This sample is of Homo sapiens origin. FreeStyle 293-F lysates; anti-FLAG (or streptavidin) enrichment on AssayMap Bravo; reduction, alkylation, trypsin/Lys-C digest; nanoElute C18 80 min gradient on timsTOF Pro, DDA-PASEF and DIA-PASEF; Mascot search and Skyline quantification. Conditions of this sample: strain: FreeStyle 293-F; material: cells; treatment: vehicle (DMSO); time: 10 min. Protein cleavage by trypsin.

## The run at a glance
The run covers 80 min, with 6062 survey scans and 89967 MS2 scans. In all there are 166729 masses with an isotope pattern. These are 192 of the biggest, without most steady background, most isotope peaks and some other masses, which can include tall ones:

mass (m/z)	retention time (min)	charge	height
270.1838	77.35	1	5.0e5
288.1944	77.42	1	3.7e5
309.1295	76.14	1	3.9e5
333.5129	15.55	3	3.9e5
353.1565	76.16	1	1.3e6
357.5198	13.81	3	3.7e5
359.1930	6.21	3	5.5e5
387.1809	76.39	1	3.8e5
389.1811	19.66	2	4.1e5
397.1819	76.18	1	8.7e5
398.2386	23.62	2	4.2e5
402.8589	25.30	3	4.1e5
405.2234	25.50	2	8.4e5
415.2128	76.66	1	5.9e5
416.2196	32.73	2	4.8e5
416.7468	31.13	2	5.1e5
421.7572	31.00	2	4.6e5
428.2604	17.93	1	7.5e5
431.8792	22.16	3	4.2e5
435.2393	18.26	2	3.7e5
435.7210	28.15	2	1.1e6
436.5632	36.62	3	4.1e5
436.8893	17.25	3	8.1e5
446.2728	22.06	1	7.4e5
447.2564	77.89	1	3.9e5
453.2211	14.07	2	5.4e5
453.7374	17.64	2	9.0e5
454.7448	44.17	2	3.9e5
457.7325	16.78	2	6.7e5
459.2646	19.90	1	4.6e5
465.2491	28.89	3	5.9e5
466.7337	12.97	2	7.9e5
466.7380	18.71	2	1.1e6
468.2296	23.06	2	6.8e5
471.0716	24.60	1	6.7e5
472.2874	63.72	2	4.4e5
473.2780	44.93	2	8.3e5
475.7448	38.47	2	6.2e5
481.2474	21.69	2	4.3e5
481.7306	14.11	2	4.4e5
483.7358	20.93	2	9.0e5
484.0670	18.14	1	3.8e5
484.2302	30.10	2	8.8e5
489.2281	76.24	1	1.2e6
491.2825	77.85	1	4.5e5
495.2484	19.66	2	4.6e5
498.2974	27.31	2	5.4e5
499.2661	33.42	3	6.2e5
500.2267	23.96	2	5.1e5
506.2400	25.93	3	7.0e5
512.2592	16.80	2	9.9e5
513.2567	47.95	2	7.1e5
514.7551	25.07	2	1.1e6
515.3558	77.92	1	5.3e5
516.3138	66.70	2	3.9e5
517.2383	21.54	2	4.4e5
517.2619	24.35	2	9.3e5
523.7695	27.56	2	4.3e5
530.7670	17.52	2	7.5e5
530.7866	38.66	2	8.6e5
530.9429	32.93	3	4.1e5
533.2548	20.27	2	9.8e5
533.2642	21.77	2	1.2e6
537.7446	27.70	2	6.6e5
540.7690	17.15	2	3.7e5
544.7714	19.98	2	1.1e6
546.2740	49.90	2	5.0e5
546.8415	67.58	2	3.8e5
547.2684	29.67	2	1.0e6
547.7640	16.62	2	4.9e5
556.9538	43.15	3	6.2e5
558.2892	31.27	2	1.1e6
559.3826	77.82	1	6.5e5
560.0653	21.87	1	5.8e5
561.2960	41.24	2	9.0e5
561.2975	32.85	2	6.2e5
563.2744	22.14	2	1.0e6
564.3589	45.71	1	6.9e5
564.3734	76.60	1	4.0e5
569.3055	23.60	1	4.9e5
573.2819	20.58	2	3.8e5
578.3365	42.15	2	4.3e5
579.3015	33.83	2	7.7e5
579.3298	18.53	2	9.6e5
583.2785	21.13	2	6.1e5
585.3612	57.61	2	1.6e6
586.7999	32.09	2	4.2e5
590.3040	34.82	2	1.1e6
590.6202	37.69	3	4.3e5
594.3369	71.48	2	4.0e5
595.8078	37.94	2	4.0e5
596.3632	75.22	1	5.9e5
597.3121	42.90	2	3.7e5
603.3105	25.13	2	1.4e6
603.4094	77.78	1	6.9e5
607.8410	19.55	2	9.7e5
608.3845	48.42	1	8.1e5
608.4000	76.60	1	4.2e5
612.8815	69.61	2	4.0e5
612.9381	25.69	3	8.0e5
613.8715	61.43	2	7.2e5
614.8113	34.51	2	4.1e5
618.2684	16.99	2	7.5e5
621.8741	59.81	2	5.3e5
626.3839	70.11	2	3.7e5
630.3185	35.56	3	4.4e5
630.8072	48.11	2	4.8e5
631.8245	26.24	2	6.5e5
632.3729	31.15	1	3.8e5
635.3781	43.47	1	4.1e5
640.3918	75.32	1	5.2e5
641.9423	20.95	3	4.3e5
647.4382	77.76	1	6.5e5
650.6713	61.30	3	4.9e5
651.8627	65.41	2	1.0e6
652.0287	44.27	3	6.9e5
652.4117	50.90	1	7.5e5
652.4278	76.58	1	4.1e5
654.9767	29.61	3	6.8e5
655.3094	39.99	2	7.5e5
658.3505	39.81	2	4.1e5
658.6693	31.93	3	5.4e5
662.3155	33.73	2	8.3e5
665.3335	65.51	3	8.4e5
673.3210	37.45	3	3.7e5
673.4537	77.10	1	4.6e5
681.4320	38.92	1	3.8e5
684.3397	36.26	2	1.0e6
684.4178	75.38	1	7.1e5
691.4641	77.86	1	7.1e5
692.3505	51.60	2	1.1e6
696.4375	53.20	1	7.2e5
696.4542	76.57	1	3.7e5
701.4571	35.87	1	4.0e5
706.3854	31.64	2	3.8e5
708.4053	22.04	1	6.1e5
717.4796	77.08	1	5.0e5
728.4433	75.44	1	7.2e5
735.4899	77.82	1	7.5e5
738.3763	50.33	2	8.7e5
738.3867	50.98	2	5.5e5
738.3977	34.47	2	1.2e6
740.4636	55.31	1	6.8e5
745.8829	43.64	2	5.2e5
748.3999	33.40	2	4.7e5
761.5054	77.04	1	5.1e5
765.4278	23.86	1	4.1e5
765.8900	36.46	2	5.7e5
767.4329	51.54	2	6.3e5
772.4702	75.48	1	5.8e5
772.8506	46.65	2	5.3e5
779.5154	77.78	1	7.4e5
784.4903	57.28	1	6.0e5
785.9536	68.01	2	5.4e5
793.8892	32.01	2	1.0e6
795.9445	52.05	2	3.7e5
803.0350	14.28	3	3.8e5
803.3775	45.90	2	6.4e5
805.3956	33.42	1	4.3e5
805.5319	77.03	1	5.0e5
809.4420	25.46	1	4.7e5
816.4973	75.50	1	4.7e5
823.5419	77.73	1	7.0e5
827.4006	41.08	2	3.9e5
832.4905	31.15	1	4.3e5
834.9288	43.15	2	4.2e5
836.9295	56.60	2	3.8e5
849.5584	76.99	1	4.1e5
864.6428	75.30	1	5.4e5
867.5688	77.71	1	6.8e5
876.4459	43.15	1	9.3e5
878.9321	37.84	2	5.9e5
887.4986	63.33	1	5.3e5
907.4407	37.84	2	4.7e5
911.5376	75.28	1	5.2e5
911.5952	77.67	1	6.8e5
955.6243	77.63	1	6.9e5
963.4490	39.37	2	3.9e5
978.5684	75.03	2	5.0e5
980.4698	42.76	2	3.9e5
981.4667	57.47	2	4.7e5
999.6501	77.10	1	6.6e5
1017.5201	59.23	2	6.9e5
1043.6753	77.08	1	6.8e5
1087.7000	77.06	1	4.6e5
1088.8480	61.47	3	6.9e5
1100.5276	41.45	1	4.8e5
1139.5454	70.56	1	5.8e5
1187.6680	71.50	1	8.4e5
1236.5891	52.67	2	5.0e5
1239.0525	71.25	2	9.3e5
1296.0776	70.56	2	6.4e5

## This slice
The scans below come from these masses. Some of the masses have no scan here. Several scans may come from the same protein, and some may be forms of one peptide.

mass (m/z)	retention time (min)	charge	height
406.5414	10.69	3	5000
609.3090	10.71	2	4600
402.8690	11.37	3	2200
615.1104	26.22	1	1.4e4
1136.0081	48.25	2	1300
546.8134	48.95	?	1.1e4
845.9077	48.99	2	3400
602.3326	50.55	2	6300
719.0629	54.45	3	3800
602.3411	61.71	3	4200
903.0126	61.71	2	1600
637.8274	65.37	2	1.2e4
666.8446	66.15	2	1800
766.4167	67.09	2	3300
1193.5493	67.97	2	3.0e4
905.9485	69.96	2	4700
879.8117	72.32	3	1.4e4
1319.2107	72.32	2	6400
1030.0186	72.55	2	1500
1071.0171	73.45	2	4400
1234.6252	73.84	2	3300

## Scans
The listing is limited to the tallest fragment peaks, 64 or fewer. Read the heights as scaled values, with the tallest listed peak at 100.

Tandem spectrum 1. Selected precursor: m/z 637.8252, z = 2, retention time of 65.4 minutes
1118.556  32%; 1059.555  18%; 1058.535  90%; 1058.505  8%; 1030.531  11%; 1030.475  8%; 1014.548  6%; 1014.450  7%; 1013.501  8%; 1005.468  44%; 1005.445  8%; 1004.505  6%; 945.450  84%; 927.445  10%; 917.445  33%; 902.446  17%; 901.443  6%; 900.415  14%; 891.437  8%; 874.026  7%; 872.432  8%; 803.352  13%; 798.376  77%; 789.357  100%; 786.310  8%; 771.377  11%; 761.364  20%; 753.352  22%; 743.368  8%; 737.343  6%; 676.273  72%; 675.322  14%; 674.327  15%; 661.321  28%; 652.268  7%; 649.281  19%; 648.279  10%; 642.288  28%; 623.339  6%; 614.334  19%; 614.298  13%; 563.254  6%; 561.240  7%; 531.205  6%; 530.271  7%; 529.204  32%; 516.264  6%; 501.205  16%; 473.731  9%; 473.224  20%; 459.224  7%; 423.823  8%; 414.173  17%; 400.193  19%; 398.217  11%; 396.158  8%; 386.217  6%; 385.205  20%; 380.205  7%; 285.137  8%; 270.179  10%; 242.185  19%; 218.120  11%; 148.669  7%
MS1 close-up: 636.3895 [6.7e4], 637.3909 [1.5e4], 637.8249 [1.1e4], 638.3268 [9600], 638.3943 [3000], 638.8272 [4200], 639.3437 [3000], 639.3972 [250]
Peptide: unassigned

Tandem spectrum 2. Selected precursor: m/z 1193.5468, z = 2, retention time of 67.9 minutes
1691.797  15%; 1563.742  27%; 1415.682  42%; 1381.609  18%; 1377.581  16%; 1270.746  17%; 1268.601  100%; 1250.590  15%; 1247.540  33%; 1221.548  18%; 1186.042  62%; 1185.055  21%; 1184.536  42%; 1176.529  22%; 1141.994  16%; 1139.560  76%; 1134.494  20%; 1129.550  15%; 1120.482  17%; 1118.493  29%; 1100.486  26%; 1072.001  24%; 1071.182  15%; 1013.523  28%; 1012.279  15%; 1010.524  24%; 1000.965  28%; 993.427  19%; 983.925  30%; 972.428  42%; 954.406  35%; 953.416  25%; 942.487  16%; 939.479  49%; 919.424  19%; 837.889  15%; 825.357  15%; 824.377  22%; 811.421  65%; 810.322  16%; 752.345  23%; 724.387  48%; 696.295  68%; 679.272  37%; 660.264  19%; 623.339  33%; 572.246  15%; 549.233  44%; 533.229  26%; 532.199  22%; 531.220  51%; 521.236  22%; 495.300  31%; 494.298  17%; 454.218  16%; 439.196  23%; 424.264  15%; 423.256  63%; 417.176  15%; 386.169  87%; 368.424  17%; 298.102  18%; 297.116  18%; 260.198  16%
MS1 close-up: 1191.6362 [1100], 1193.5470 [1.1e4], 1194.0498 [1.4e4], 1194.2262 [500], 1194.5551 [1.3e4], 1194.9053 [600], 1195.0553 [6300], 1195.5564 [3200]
Peptide: ENAAYFQFFEEAQSTEAYLK
Confidence in the match: 0.99
Fragment ions:
260.198	y2
423.256	y3
494.298	y4
623.339	y5
724.387	y6
811.421	y7
939.479	y8
1010.524	y9
1139.560	y10
1268.601	y11
1415.682	y12
919.424	y15^2
1000.965	y16^2
1072.001	y18^2
386.169	b4
549.233	b5
696.295	b6
1118.493	b9
1247.540	b10
1250.590	y11-H2O
297.116	b3-H2O
298.102	b3-NH3
531.220	b5-H2O
532.199	b5-NH3
679.272	b6-NH3
953.416	b8-H2O
954.406	b8-NH3
1100.486	b9-H2O
521.236	a5
1184.536	prec-H2O^2
1185.055	prec-NH3^2
439.196	YFQ internal

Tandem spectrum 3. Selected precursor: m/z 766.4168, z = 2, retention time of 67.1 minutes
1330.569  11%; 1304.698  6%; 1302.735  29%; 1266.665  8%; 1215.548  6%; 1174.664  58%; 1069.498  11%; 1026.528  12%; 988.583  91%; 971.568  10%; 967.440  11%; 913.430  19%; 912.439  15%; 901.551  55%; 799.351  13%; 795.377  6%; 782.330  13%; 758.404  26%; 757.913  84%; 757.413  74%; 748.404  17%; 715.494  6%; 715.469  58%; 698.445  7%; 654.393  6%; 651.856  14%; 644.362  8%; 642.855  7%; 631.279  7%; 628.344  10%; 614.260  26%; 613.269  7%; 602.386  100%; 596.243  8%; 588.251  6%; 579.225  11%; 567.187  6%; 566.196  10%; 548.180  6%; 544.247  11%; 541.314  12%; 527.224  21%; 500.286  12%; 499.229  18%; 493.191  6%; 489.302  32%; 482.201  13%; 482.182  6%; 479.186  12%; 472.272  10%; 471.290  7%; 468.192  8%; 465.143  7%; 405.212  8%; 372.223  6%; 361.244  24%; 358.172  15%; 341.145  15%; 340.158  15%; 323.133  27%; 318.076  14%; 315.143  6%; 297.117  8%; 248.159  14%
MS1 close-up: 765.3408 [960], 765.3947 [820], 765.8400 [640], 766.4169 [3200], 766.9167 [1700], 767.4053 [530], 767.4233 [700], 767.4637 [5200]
Peptide: QTQWSWILQITK
Confidence in the match: 0.99
Fragment ions:
248.159	y2
361.244	y3
489.302	y4
602.386	y5
715.469	y6
901.551	y7
988.583	y8
1174.664	y9
1302.735	y10
651.856	y10^2
358.172	b3
544.247	b4
631.279	b5
471.290	y4-H2O
472.272	y4-NH3
698.445	y6-NH3
971.568	y8-NH3
642.855	y10-H2O^2
340.158	b3-H2O
341.145	b3-NH3
527.224	b4-NH3
613.269	b5-H2O
614.260	b5-NH3
799.351	b6-H2O
912.439	b7-H2O
913.430	b7-NH3
1266.665	b10-H2O
757.413	prec-H2O^2
757.913	prec-NH3^2
315.143	QW internal
500.286	SWIL internal
541.314	WILQ internal
588.251	QWSW internal

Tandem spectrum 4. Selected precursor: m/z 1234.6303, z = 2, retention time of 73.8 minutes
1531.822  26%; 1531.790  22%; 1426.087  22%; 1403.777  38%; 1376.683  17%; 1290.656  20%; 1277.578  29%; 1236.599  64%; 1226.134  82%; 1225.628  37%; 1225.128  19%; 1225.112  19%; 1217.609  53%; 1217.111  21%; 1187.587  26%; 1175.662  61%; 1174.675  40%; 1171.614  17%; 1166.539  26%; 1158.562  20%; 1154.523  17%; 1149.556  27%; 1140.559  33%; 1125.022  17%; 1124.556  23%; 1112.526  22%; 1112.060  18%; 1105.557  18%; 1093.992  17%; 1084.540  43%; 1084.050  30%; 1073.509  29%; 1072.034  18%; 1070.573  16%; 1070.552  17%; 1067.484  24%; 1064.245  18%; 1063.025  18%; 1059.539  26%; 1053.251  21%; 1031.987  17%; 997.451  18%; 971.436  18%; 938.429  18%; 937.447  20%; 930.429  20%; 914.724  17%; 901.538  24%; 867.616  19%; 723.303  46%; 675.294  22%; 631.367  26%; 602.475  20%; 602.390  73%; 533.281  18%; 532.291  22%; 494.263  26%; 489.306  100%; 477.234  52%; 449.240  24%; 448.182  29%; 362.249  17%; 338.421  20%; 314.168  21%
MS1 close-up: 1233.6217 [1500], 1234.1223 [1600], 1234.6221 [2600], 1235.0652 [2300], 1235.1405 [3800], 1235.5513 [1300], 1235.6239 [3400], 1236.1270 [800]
Against scan 3, this peptide measures about 936.43 Da heavier. The peaks in common include scan 3's y4, y5, y7 and y9.
Peptide: IEAYMDTLQTQWSWILQITK
Confidence in the match: 0.99
Fragment ions:
489.306	y4
602.390	y5
901.538	y7
1174.675	y9
1403.777	y11
1531.822	y12
314.168	b3
477.234	b4
723.303	b6
937.447	b8
1166.539	b10
1277.578	b11-NH3
449.240	a4
1225.628	prec-H2O^2
1226.134	prec-NH3^2

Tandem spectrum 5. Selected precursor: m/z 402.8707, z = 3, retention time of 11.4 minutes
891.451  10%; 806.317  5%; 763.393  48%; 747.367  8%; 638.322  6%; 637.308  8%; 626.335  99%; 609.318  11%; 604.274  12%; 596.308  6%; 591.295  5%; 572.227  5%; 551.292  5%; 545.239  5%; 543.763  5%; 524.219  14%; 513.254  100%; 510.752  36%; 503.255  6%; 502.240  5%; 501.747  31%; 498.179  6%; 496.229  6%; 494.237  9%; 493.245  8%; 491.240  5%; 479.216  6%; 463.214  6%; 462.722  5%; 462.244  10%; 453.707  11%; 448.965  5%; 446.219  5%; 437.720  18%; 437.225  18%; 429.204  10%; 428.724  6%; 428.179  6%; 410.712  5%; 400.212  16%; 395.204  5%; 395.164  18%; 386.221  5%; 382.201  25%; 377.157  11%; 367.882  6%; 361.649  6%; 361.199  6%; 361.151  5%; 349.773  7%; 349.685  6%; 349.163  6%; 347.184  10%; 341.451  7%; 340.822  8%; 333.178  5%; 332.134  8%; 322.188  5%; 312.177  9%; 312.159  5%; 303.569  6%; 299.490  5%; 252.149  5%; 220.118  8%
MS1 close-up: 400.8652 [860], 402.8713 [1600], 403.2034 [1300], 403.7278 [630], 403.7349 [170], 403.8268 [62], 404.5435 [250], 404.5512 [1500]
Peptide: SVEQHINSHR
Confidence in the match: 0.99
Fragment ions:
312.177	y2
513.254	y4
626.335	y5
763.393	y6
382.201	y6^2
891.451	y7
510.752	y8^2
496.229	y4-NH3
437.225	y7-H2O^2
437.720	y7-NH3^2
501.747	y8-H2O^2
502.240	y8-NH3^2
377.157	EQH-H2O internal
395.164	EQH internal
494.237	VEQH internal

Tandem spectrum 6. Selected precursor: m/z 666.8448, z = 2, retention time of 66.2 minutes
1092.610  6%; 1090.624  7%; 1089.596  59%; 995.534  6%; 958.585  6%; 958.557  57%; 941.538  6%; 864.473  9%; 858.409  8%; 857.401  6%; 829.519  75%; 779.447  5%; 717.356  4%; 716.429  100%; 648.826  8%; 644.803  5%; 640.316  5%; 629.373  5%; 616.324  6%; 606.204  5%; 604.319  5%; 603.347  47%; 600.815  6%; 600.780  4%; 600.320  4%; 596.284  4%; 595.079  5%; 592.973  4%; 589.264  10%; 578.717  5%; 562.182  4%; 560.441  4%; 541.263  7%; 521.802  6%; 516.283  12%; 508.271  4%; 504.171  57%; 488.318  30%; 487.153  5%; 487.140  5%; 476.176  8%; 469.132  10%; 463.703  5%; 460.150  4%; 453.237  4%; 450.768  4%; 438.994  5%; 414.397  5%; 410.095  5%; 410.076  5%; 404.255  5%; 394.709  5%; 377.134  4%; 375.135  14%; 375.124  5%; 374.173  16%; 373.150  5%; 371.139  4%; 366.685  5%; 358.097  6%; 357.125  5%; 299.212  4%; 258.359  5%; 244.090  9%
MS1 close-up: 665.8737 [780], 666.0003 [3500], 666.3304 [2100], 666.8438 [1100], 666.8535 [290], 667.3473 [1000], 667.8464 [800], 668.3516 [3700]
Peptide: DQMEILDSLIR
Confidence in the match: 0.99
Fragment ions:
488.318	y4
603.347	y5
716.429	y6
829.519	y7
958.557	y8
1089.596	y9
244.090	b2
375.135	b3
504.171	b4
941.538	y8-NH3
600.320	y10-H2O^2
600.815	y10-NH3^2
357.125	b3-H2O
487.153	b4-NH3
374.173	MEI internal

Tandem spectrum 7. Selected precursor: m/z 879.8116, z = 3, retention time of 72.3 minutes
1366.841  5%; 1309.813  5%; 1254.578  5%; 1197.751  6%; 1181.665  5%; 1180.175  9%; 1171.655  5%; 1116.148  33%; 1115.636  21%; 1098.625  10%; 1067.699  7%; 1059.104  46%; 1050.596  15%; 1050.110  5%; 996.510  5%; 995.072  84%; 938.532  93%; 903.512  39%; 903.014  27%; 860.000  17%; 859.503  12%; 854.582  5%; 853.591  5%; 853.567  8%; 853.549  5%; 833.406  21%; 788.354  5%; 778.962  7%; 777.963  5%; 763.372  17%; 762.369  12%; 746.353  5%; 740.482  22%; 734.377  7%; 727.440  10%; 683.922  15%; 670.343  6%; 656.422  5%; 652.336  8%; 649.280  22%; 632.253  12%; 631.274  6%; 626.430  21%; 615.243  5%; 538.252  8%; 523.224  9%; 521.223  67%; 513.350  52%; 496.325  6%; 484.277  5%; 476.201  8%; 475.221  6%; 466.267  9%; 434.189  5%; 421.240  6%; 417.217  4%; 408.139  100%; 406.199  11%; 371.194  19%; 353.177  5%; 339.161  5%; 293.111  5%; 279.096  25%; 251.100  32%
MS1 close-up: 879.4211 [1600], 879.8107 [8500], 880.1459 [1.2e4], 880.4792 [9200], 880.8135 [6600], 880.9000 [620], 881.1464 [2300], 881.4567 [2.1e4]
Peptide: DYELQLASYTSGLETLLNIPIKR
Confidence in the match: 0.99
Fragment ions:
513.350	y4
626.430	y5
740.482	y6
853.567	y7
1067.699	y9
1309.813	y11
1366.841	y12
683.922	y12^2
727.440	y13^2
777.963	y14^2
859.503	y15^2
903.014	y16^2
938.532	y17^2
995.072	y18^2
1059.104	y19^2
1115.636	y20^2
1180.175	y21^2
279.096	b2
408.139	b3
521.223	b4
649.280	b5
762.369	b6
833.406	b7
496.325	y4-NH3
1050.110	y19-H2O^2
1050.596	y19-NH3^2
1171.655	y21-NH3^2
631.274	b5-H2O
632.253	b5-NH3
251.100	a2
293.111	YE internal
371.194	ELQ internal
406.199	YEL internal
484.277	ELQL internal
860.000	y15^2 isotope
903.512	y16^2 isotope

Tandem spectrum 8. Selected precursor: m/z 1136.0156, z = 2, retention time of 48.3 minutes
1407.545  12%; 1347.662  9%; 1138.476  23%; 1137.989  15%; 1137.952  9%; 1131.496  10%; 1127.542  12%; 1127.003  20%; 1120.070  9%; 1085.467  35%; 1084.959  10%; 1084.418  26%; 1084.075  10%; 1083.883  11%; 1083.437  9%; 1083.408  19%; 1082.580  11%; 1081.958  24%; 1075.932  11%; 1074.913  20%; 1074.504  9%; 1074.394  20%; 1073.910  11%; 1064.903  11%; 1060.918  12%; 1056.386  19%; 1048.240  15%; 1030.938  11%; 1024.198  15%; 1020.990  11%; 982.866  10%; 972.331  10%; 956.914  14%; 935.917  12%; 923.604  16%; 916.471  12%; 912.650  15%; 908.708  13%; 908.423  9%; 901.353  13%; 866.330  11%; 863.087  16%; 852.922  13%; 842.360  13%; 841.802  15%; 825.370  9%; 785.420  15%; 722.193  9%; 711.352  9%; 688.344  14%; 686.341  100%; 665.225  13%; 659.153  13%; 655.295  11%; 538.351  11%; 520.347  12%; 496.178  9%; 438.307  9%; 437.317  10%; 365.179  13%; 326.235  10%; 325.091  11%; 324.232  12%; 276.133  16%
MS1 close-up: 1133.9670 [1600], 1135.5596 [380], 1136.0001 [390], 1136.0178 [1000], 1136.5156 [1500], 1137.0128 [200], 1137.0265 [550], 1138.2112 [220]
Peptide: PLILTEDDDEDDDVPEGVER
Confidence in the match: 0.75
Fragment ions:
686.341	y6
785.420	y7
1030.938	y18^2
324.232	b3
437.317	b4
538.351	b5
520.347	b5-H2O
1127.003	prec-H2O^2

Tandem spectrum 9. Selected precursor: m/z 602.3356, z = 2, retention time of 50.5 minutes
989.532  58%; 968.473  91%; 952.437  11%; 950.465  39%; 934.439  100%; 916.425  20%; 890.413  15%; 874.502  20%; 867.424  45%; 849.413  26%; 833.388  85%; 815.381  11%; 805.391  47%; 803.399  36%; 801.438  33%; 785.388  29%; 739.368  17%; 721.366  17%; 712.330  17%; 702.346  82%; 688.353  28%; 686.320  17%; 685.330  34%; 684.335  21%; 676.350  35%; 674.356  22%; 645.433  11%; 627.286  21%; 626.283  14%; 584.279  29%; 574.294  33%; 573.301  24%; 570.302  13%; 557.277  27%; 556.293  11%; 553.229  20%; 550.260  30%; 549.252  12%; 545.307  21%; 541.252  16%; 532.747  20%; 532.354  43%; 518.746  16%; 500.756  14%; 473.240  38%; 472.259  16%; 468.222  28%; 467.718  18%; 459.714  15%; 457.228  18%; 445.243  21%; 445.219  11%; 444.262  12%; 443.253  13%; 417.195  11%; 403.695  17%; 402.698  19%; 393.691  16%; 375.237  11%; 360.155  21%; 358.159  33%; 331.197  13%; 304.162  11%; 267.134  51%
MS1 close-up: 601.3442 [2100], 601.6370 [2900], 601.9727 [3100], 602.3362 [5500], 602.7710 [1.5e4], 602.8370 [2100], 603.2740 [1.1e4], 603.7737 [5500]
Peptide: FGVVLDEIKPS
Confidence in the match: 0.60
Fragment ions:
331.197	y3
688.353	y6
801.438	y7
304.162	b3
556.293	y5-NH3

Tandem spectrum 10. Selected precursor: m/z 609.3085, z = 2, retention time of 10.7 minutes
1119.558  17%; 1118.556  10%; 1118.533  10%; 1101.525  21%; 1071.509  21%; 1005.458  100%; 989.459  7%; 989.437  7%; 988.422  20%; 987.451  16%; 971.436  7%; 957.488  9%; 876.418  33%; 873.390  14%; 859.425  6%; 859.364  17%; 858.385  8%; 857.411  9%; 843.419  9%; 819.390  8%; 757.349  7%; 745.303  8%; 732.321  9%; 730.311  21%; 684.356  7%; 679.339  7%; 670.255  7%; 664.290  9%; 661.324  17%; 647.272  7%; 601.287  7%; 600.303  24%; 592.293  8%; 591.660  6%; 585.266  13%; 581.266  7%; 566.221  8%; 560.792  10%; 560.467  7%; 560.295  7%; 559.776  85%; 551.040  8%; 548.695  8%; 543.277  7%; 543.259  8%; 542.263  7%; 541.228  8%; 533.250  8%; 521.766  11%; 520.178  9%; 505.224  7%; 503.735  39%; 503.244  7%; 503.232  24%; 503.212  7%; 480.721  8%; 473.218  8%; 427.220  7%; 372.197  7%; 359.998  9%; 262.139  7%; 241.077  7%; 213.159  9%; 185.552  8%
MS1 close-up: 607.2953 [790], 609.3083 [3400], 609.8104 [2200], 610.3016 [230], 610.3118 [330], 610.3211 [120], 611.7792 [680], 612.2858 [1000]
Peptide: VIETNRENDK
Confidence in the match: 0.99
Fragment ions:
262.139	y2
505.224	y4
661.324	y5
876.418	y7
1005.458	y8
503.232	y8^2
1118.533	y9
559.776	y9^2
213.159	b2
1071.509	b9
757.349	y6-H2O
987.451	y8-H2O
988.422	y8-NH3
1101.525	y9-NH3
600.303	prec-H2O^2
372.197	TNR internal

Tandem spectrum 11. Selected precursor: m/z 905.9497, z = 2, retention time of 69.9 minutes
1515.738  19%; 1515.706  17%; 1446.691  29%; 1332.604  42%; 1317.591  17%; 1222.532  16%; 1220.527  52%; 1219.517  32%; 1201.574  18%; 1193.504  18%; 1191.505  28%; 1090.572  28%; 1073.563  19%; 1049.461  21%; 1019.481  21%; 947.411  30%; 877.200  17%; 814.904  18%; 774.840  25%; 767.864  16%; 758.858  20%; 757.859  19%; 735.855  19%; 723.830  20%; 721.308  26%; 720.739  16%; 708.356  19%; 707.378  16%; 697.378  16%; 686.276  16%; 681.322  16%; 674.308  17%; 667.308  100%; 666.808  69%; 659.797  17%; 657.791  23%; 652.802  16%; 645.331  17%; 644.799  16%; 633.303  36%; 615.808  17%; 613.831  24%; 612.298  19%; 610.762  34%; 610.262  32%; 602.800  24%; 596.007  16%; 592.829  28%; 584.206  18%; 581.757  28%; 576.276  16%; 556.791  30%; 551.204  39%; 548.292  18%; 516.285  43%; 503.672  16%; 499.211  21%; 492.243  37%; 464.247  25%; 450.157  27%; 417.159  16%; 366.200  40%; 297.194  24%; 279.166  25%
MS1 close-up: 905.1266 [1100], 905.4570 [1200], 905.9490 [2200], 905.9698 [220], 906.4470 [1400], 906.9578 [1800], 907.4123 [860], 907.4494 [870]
Peptide: AVTGYNDPETGNIISLF
Confidence in the match: 0.90
Fragment ions:
279.166	y2
366.200	y3
1090.572	y10
492.243	b5
721.308	b7
947.411	b9
1219.517	b12
1332.604	b13
1515.706	b15-NH3
464.247	a5

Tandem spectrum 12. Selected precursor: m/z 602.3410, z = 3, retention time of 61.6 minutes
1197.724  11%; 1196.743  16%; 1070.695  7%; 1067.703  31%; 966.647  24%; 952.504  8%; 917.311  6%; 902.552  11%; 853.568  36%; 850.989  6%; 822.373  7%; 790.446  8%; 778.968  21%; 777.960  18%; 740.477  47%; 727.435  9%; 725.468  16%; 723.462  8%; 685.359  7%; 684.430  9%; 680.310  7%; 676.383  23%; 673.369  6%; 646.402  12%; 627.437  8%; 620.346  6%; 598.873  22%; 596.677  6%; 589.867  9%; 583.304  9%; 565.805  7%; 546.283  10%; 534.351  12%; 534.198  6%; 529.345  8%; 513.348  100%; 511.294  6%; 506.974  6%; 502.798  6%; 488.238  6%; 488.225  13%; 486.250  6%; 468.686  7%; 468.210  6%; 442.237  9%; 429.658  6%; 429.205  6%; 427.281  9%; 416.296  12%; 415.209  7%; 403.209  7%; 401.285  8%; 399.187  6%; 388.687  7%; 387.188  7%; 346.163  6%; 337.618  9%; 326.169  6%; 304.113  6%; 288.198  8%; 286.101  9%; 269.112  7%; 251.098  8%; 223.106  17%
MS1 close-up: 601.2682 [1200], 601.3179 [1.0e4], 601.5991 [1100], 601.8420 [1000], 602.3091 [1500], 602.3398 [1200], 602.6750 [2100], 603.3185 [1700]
Against scan 7, this peptide measures about 832.41 Da lighter. Recurring here: that scan's y4, y6, y7, y9, y13^2 and y14^2.
Peptide: SYTSGLETLLNIPIKR
Confidence in the match: 0.99
Fragment ions:
416.296	y3
513.348	y4
740.477	y6
853.568	y7
427.281	y7^2
966.647	y8
1067.703	y9
534.351	y9^2
1196.743	y10
598.873	y10^2
727.435	y13^2
777.960	y14^2
251.098	b2
723.462	y6-NH3
589.867	y10-H2O^2
646.402	y11-H2O^2
850.989	y15-NH3^2
223.106	a2
596.677	prec-NH3^3
387.188	SGLE internal

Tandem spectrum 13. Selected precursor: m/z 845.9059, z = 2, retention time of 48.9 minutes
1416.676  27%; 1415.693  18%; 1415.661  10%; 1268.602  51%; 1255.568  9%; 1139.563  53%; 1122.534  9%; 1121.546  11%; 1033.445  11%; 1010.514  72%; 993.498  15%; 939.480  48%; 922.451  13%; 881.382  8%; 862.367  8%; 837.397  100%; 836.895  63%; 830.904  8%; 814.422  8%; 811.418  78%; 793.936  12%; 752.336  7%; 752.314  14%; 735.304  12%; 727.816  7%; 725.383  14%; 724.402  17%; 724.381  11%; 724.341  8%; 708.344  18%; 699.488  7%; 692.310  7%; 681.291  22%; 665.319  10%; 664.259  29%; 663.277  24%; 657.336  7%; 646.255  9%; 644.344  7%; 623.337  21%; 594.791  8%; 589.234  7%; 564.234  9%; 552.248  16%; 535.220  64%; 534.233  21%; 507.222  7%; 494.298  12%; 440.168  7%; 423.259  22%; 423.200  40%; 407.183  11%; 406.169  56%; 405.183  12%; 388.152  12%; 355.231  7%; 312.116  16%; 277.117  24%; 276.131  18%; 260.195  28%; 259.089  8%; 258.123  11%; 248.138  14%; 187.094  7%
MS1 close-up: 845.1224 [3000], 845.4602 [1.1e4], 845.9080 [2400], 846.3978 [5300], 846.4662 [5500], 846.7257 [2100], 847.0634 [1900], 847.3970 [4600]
Compared with scan 2, this peptide measures about 695.28 Da lighter. Recurring here: that scan's y5, y6, y7, y8, y9, y10, y11 and y12. Moved by the same mass: that scan's b9 to 423.200 (b3 here), b10 to 552.248 (b4 here).
Peptide: QFFEEAQSTEAYLK
Confidence in the match: 0.99
Fragment ions:
260.195	y2
423.259	y3
494.298	y4
623.337	y5
724.381	y6
811.418	y7
939.480	y8
1010.514	y9
1139.563	y10
1268.602	y11
1415.661	y12
708.344	y12^2
276.131	b2
423.200	b3
552.248	b4
681.291	b5
752.314	b6
922.451	y8-NH3
993.498	y9-NH3
1121.546	y10-H2O
1122.534	y10-NH3
258.123	b2-H2O
406.169	b3-NH3
534.233	b4-H2O
535.220	b4-NH3
663.277	b5-H2O
664.259	b5-NH3
735.304	b6-NH3
862.367	b7-H2O
248.138	a2
836.895	prec-H2O^2
837.397	prec-NH3^2
277.117	FE internal

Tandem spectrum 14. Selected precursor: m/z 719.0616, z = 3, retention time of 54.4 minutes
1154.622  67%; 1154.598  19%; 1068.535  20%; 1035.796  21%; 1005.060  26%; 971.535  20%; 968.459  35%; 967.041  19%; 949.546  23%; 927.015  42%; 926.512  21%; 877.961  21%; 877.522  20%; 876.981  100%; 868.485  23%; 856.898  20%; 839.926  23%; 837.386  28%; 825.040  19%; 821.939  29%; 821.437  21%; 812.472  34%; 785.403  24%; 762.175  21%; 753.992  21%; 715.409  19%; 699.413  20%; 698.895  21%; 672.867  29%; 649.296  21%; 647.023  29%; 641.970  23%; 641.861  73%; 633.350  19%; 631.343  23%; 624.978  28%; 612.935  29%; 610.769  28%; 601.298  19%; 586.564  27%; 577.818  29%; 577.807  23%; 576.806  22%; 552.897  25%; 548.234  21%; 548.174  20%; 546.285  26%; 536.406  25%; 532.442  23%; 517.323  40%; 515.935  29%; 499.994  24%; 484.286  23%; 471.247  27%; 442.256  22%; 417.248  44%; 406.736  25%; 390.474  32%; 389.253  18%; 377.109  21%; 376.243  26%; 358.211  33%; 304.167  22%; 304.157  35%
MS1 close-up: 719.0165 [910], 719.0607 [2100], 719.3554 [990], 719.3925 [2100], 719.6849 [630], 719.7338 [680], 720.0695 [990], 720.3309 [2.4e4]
Peptide: FGVVLDEIKPSSAPELQAVR
Confidence in the match: 0.90
Fragment ions:
715.409	y6
358.211	y6^2
812.472	y7
406.736	y7^2
442.256	y8^2
1154.622	y11
577.807	y11^2
641.861	y12^2
876.981	y16^2
926.512	y17^2
304.167	b3
631.343	b6
785.403	b15^2
633.350	y12-NH3^2
967.041	y18-H2O^2
471.247	LDEI internal
927.015	y17^2 isotope

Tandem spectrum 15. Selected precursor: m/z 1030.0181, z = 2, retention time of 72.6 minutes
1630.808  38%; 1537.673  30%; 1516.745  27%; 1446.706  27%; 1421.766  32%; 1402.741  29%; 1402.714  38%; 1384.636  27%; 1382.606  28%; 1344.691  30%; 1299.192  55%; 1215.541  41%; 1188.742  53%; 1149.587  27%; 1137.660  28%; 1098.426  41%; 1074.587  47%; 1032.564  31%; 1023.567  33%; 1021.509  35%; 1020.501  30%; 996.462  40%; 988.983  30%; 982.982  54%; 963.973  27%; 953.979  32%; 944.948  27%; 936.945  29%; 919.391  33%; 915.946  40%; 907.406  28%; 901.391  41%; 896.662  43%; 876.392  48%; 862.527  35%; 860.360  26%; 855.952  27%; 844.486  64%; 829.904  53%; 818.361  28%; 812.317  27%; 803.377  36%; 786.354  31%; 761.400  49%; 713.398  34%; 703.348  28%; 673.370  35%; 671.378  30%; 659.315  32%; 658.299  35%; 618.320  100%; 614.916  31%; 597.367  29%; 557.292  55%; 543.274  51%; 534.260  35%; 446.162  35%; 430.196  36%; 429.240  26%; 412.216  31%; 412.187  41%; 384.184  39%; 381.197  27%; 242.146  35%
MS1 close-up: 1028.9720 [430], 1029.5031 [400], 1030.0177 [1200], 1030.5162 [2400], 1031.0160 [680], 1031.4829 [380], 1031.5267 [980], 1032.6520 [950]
Peptide: (cam)-GDTVIDGWQWLINDTLR
Confidence in the match: 0.40
Fragment ions:
618.320	y5
844.486	y7
1344.691	y10
1516.745	y12
430.196	b4
543.274	b5
658.299	b6
901.391	b8
1215.541	b10
713.398	y6-H2O
855.952	y14-H2O^2
963.973	y16-H2O^2
412.187	b4-H2O
1021.509	prec-NH3^2

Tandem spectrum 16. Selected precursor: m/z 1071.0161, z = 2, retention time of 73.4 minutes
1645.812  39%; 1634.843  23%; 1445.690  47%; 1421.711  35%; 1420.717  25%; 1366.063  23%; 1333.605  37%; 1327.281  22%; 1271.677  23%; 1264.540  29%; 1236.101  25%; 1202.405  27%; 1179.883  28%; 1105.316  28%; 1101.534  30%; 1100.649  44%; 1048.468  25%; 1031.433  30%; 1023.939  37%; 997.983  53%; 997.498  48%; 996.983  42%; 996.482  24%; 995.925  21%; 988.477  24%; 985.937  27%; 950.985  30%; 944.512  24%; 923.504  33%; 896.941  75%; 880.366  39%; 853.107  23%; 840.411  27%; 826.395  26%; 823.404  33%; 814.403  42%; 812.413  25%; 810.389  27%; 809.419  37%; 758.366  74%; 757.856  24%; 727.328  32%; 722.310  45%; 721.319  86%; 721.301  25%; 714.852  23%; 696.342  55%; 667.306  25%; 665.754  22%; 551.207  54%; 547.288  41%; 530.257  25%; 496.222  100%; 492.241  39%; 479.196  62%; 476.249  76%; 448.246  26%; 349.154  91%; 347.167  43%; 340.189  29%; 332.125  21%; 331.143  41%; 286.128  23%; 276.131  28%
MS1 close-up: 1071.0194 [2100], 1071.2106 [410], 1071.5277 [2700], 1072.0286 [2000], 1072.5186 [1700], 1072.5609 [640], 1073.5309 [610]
Against scan 11, the neutral mass is about 330.13 Da heavier. Recurring here: scan 11's b5 and b7. Shifted by that mass: scan 11's y3 to 696.342 (y6 here), y10 to 1420.717 (y13 here).
Peptide: AVTGYNDPETGNIISLFQAM
Confidence in the match: 0.90
Fragment ions:
349.154	y3
496.222	y4
696.342	y6
809.419	y7
1420.717	y13
492.241	b5
721.319	b7
1048.468	b10
1445.690	b14
1645.812	b16
331.143	y3-H2O
332.125	y3-NH3
479.196	y4-NH3
1031.433	b10-NH3
476.249	SLFQ internal
1421.711	y13 isotope

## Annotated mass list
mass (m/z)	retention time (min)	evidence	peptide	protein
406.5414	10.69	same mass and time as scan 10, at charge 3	VIETNRENDK	DSP
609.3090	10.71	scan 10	VIETNRENDK	DSP
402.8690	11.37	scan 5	SVEQHINSHR	DSP
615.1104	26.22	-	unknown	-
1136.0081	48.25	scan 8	PLILTEDDDEDDDVPEGVER (uncertain)	TBCD, if the peptide is right
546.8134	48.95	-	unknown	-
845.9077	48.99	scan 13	QFFEEAQSTEAYLK	DSP
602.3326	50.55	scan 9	FGVVLDEIKPS (uncertain)	COPE, if the peptide is right
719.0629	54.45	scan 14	FGVVLDEIKPSSAPELQAVR	COPE
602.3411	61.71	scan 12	SYTSGLETLLNIPIKR	DSP
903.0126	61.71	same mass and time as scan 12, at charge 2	SYTSGLETLLNIPIKR	DSP
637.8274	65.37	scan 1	unknown	-
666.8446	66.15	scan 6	DQMEILDSLIR	DSP
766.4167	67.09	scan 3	QTQWSWILQITK	DSP
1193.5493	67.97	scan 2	ENAAYFQFFEEAQSTEAYLK	DSP
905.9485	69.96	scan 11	AVTGYNDPETGNIISLF	DSP
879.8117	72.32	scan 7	DYELQLASYTSGLETLLNIPIKR	DSP
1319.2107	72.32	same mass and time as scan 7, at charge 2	DYELQLASYTSGLETLLNIPIKR	DSP
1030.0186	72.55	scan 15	(cam)-GDTVIDGWQWLINDTLR (only a guess)	TBCD, if the peptide is right
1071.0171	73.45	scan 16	AVTGYNDPETGNIISLFQAM	DSP
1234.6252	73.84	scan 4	IEAYMDTLQTQWSWILQITK	DSP

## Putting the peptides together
- Scans 2, 3, 4, 5, 6, 7, 10, 11, 12, 13 and 16: 11 peptides of Desmoplakin (DSP, P15924). These scans cover residues 116-126, 213-222, 347-366, 374-393, 654-663, 960-982 and 2335-2354 of its 2871 residues.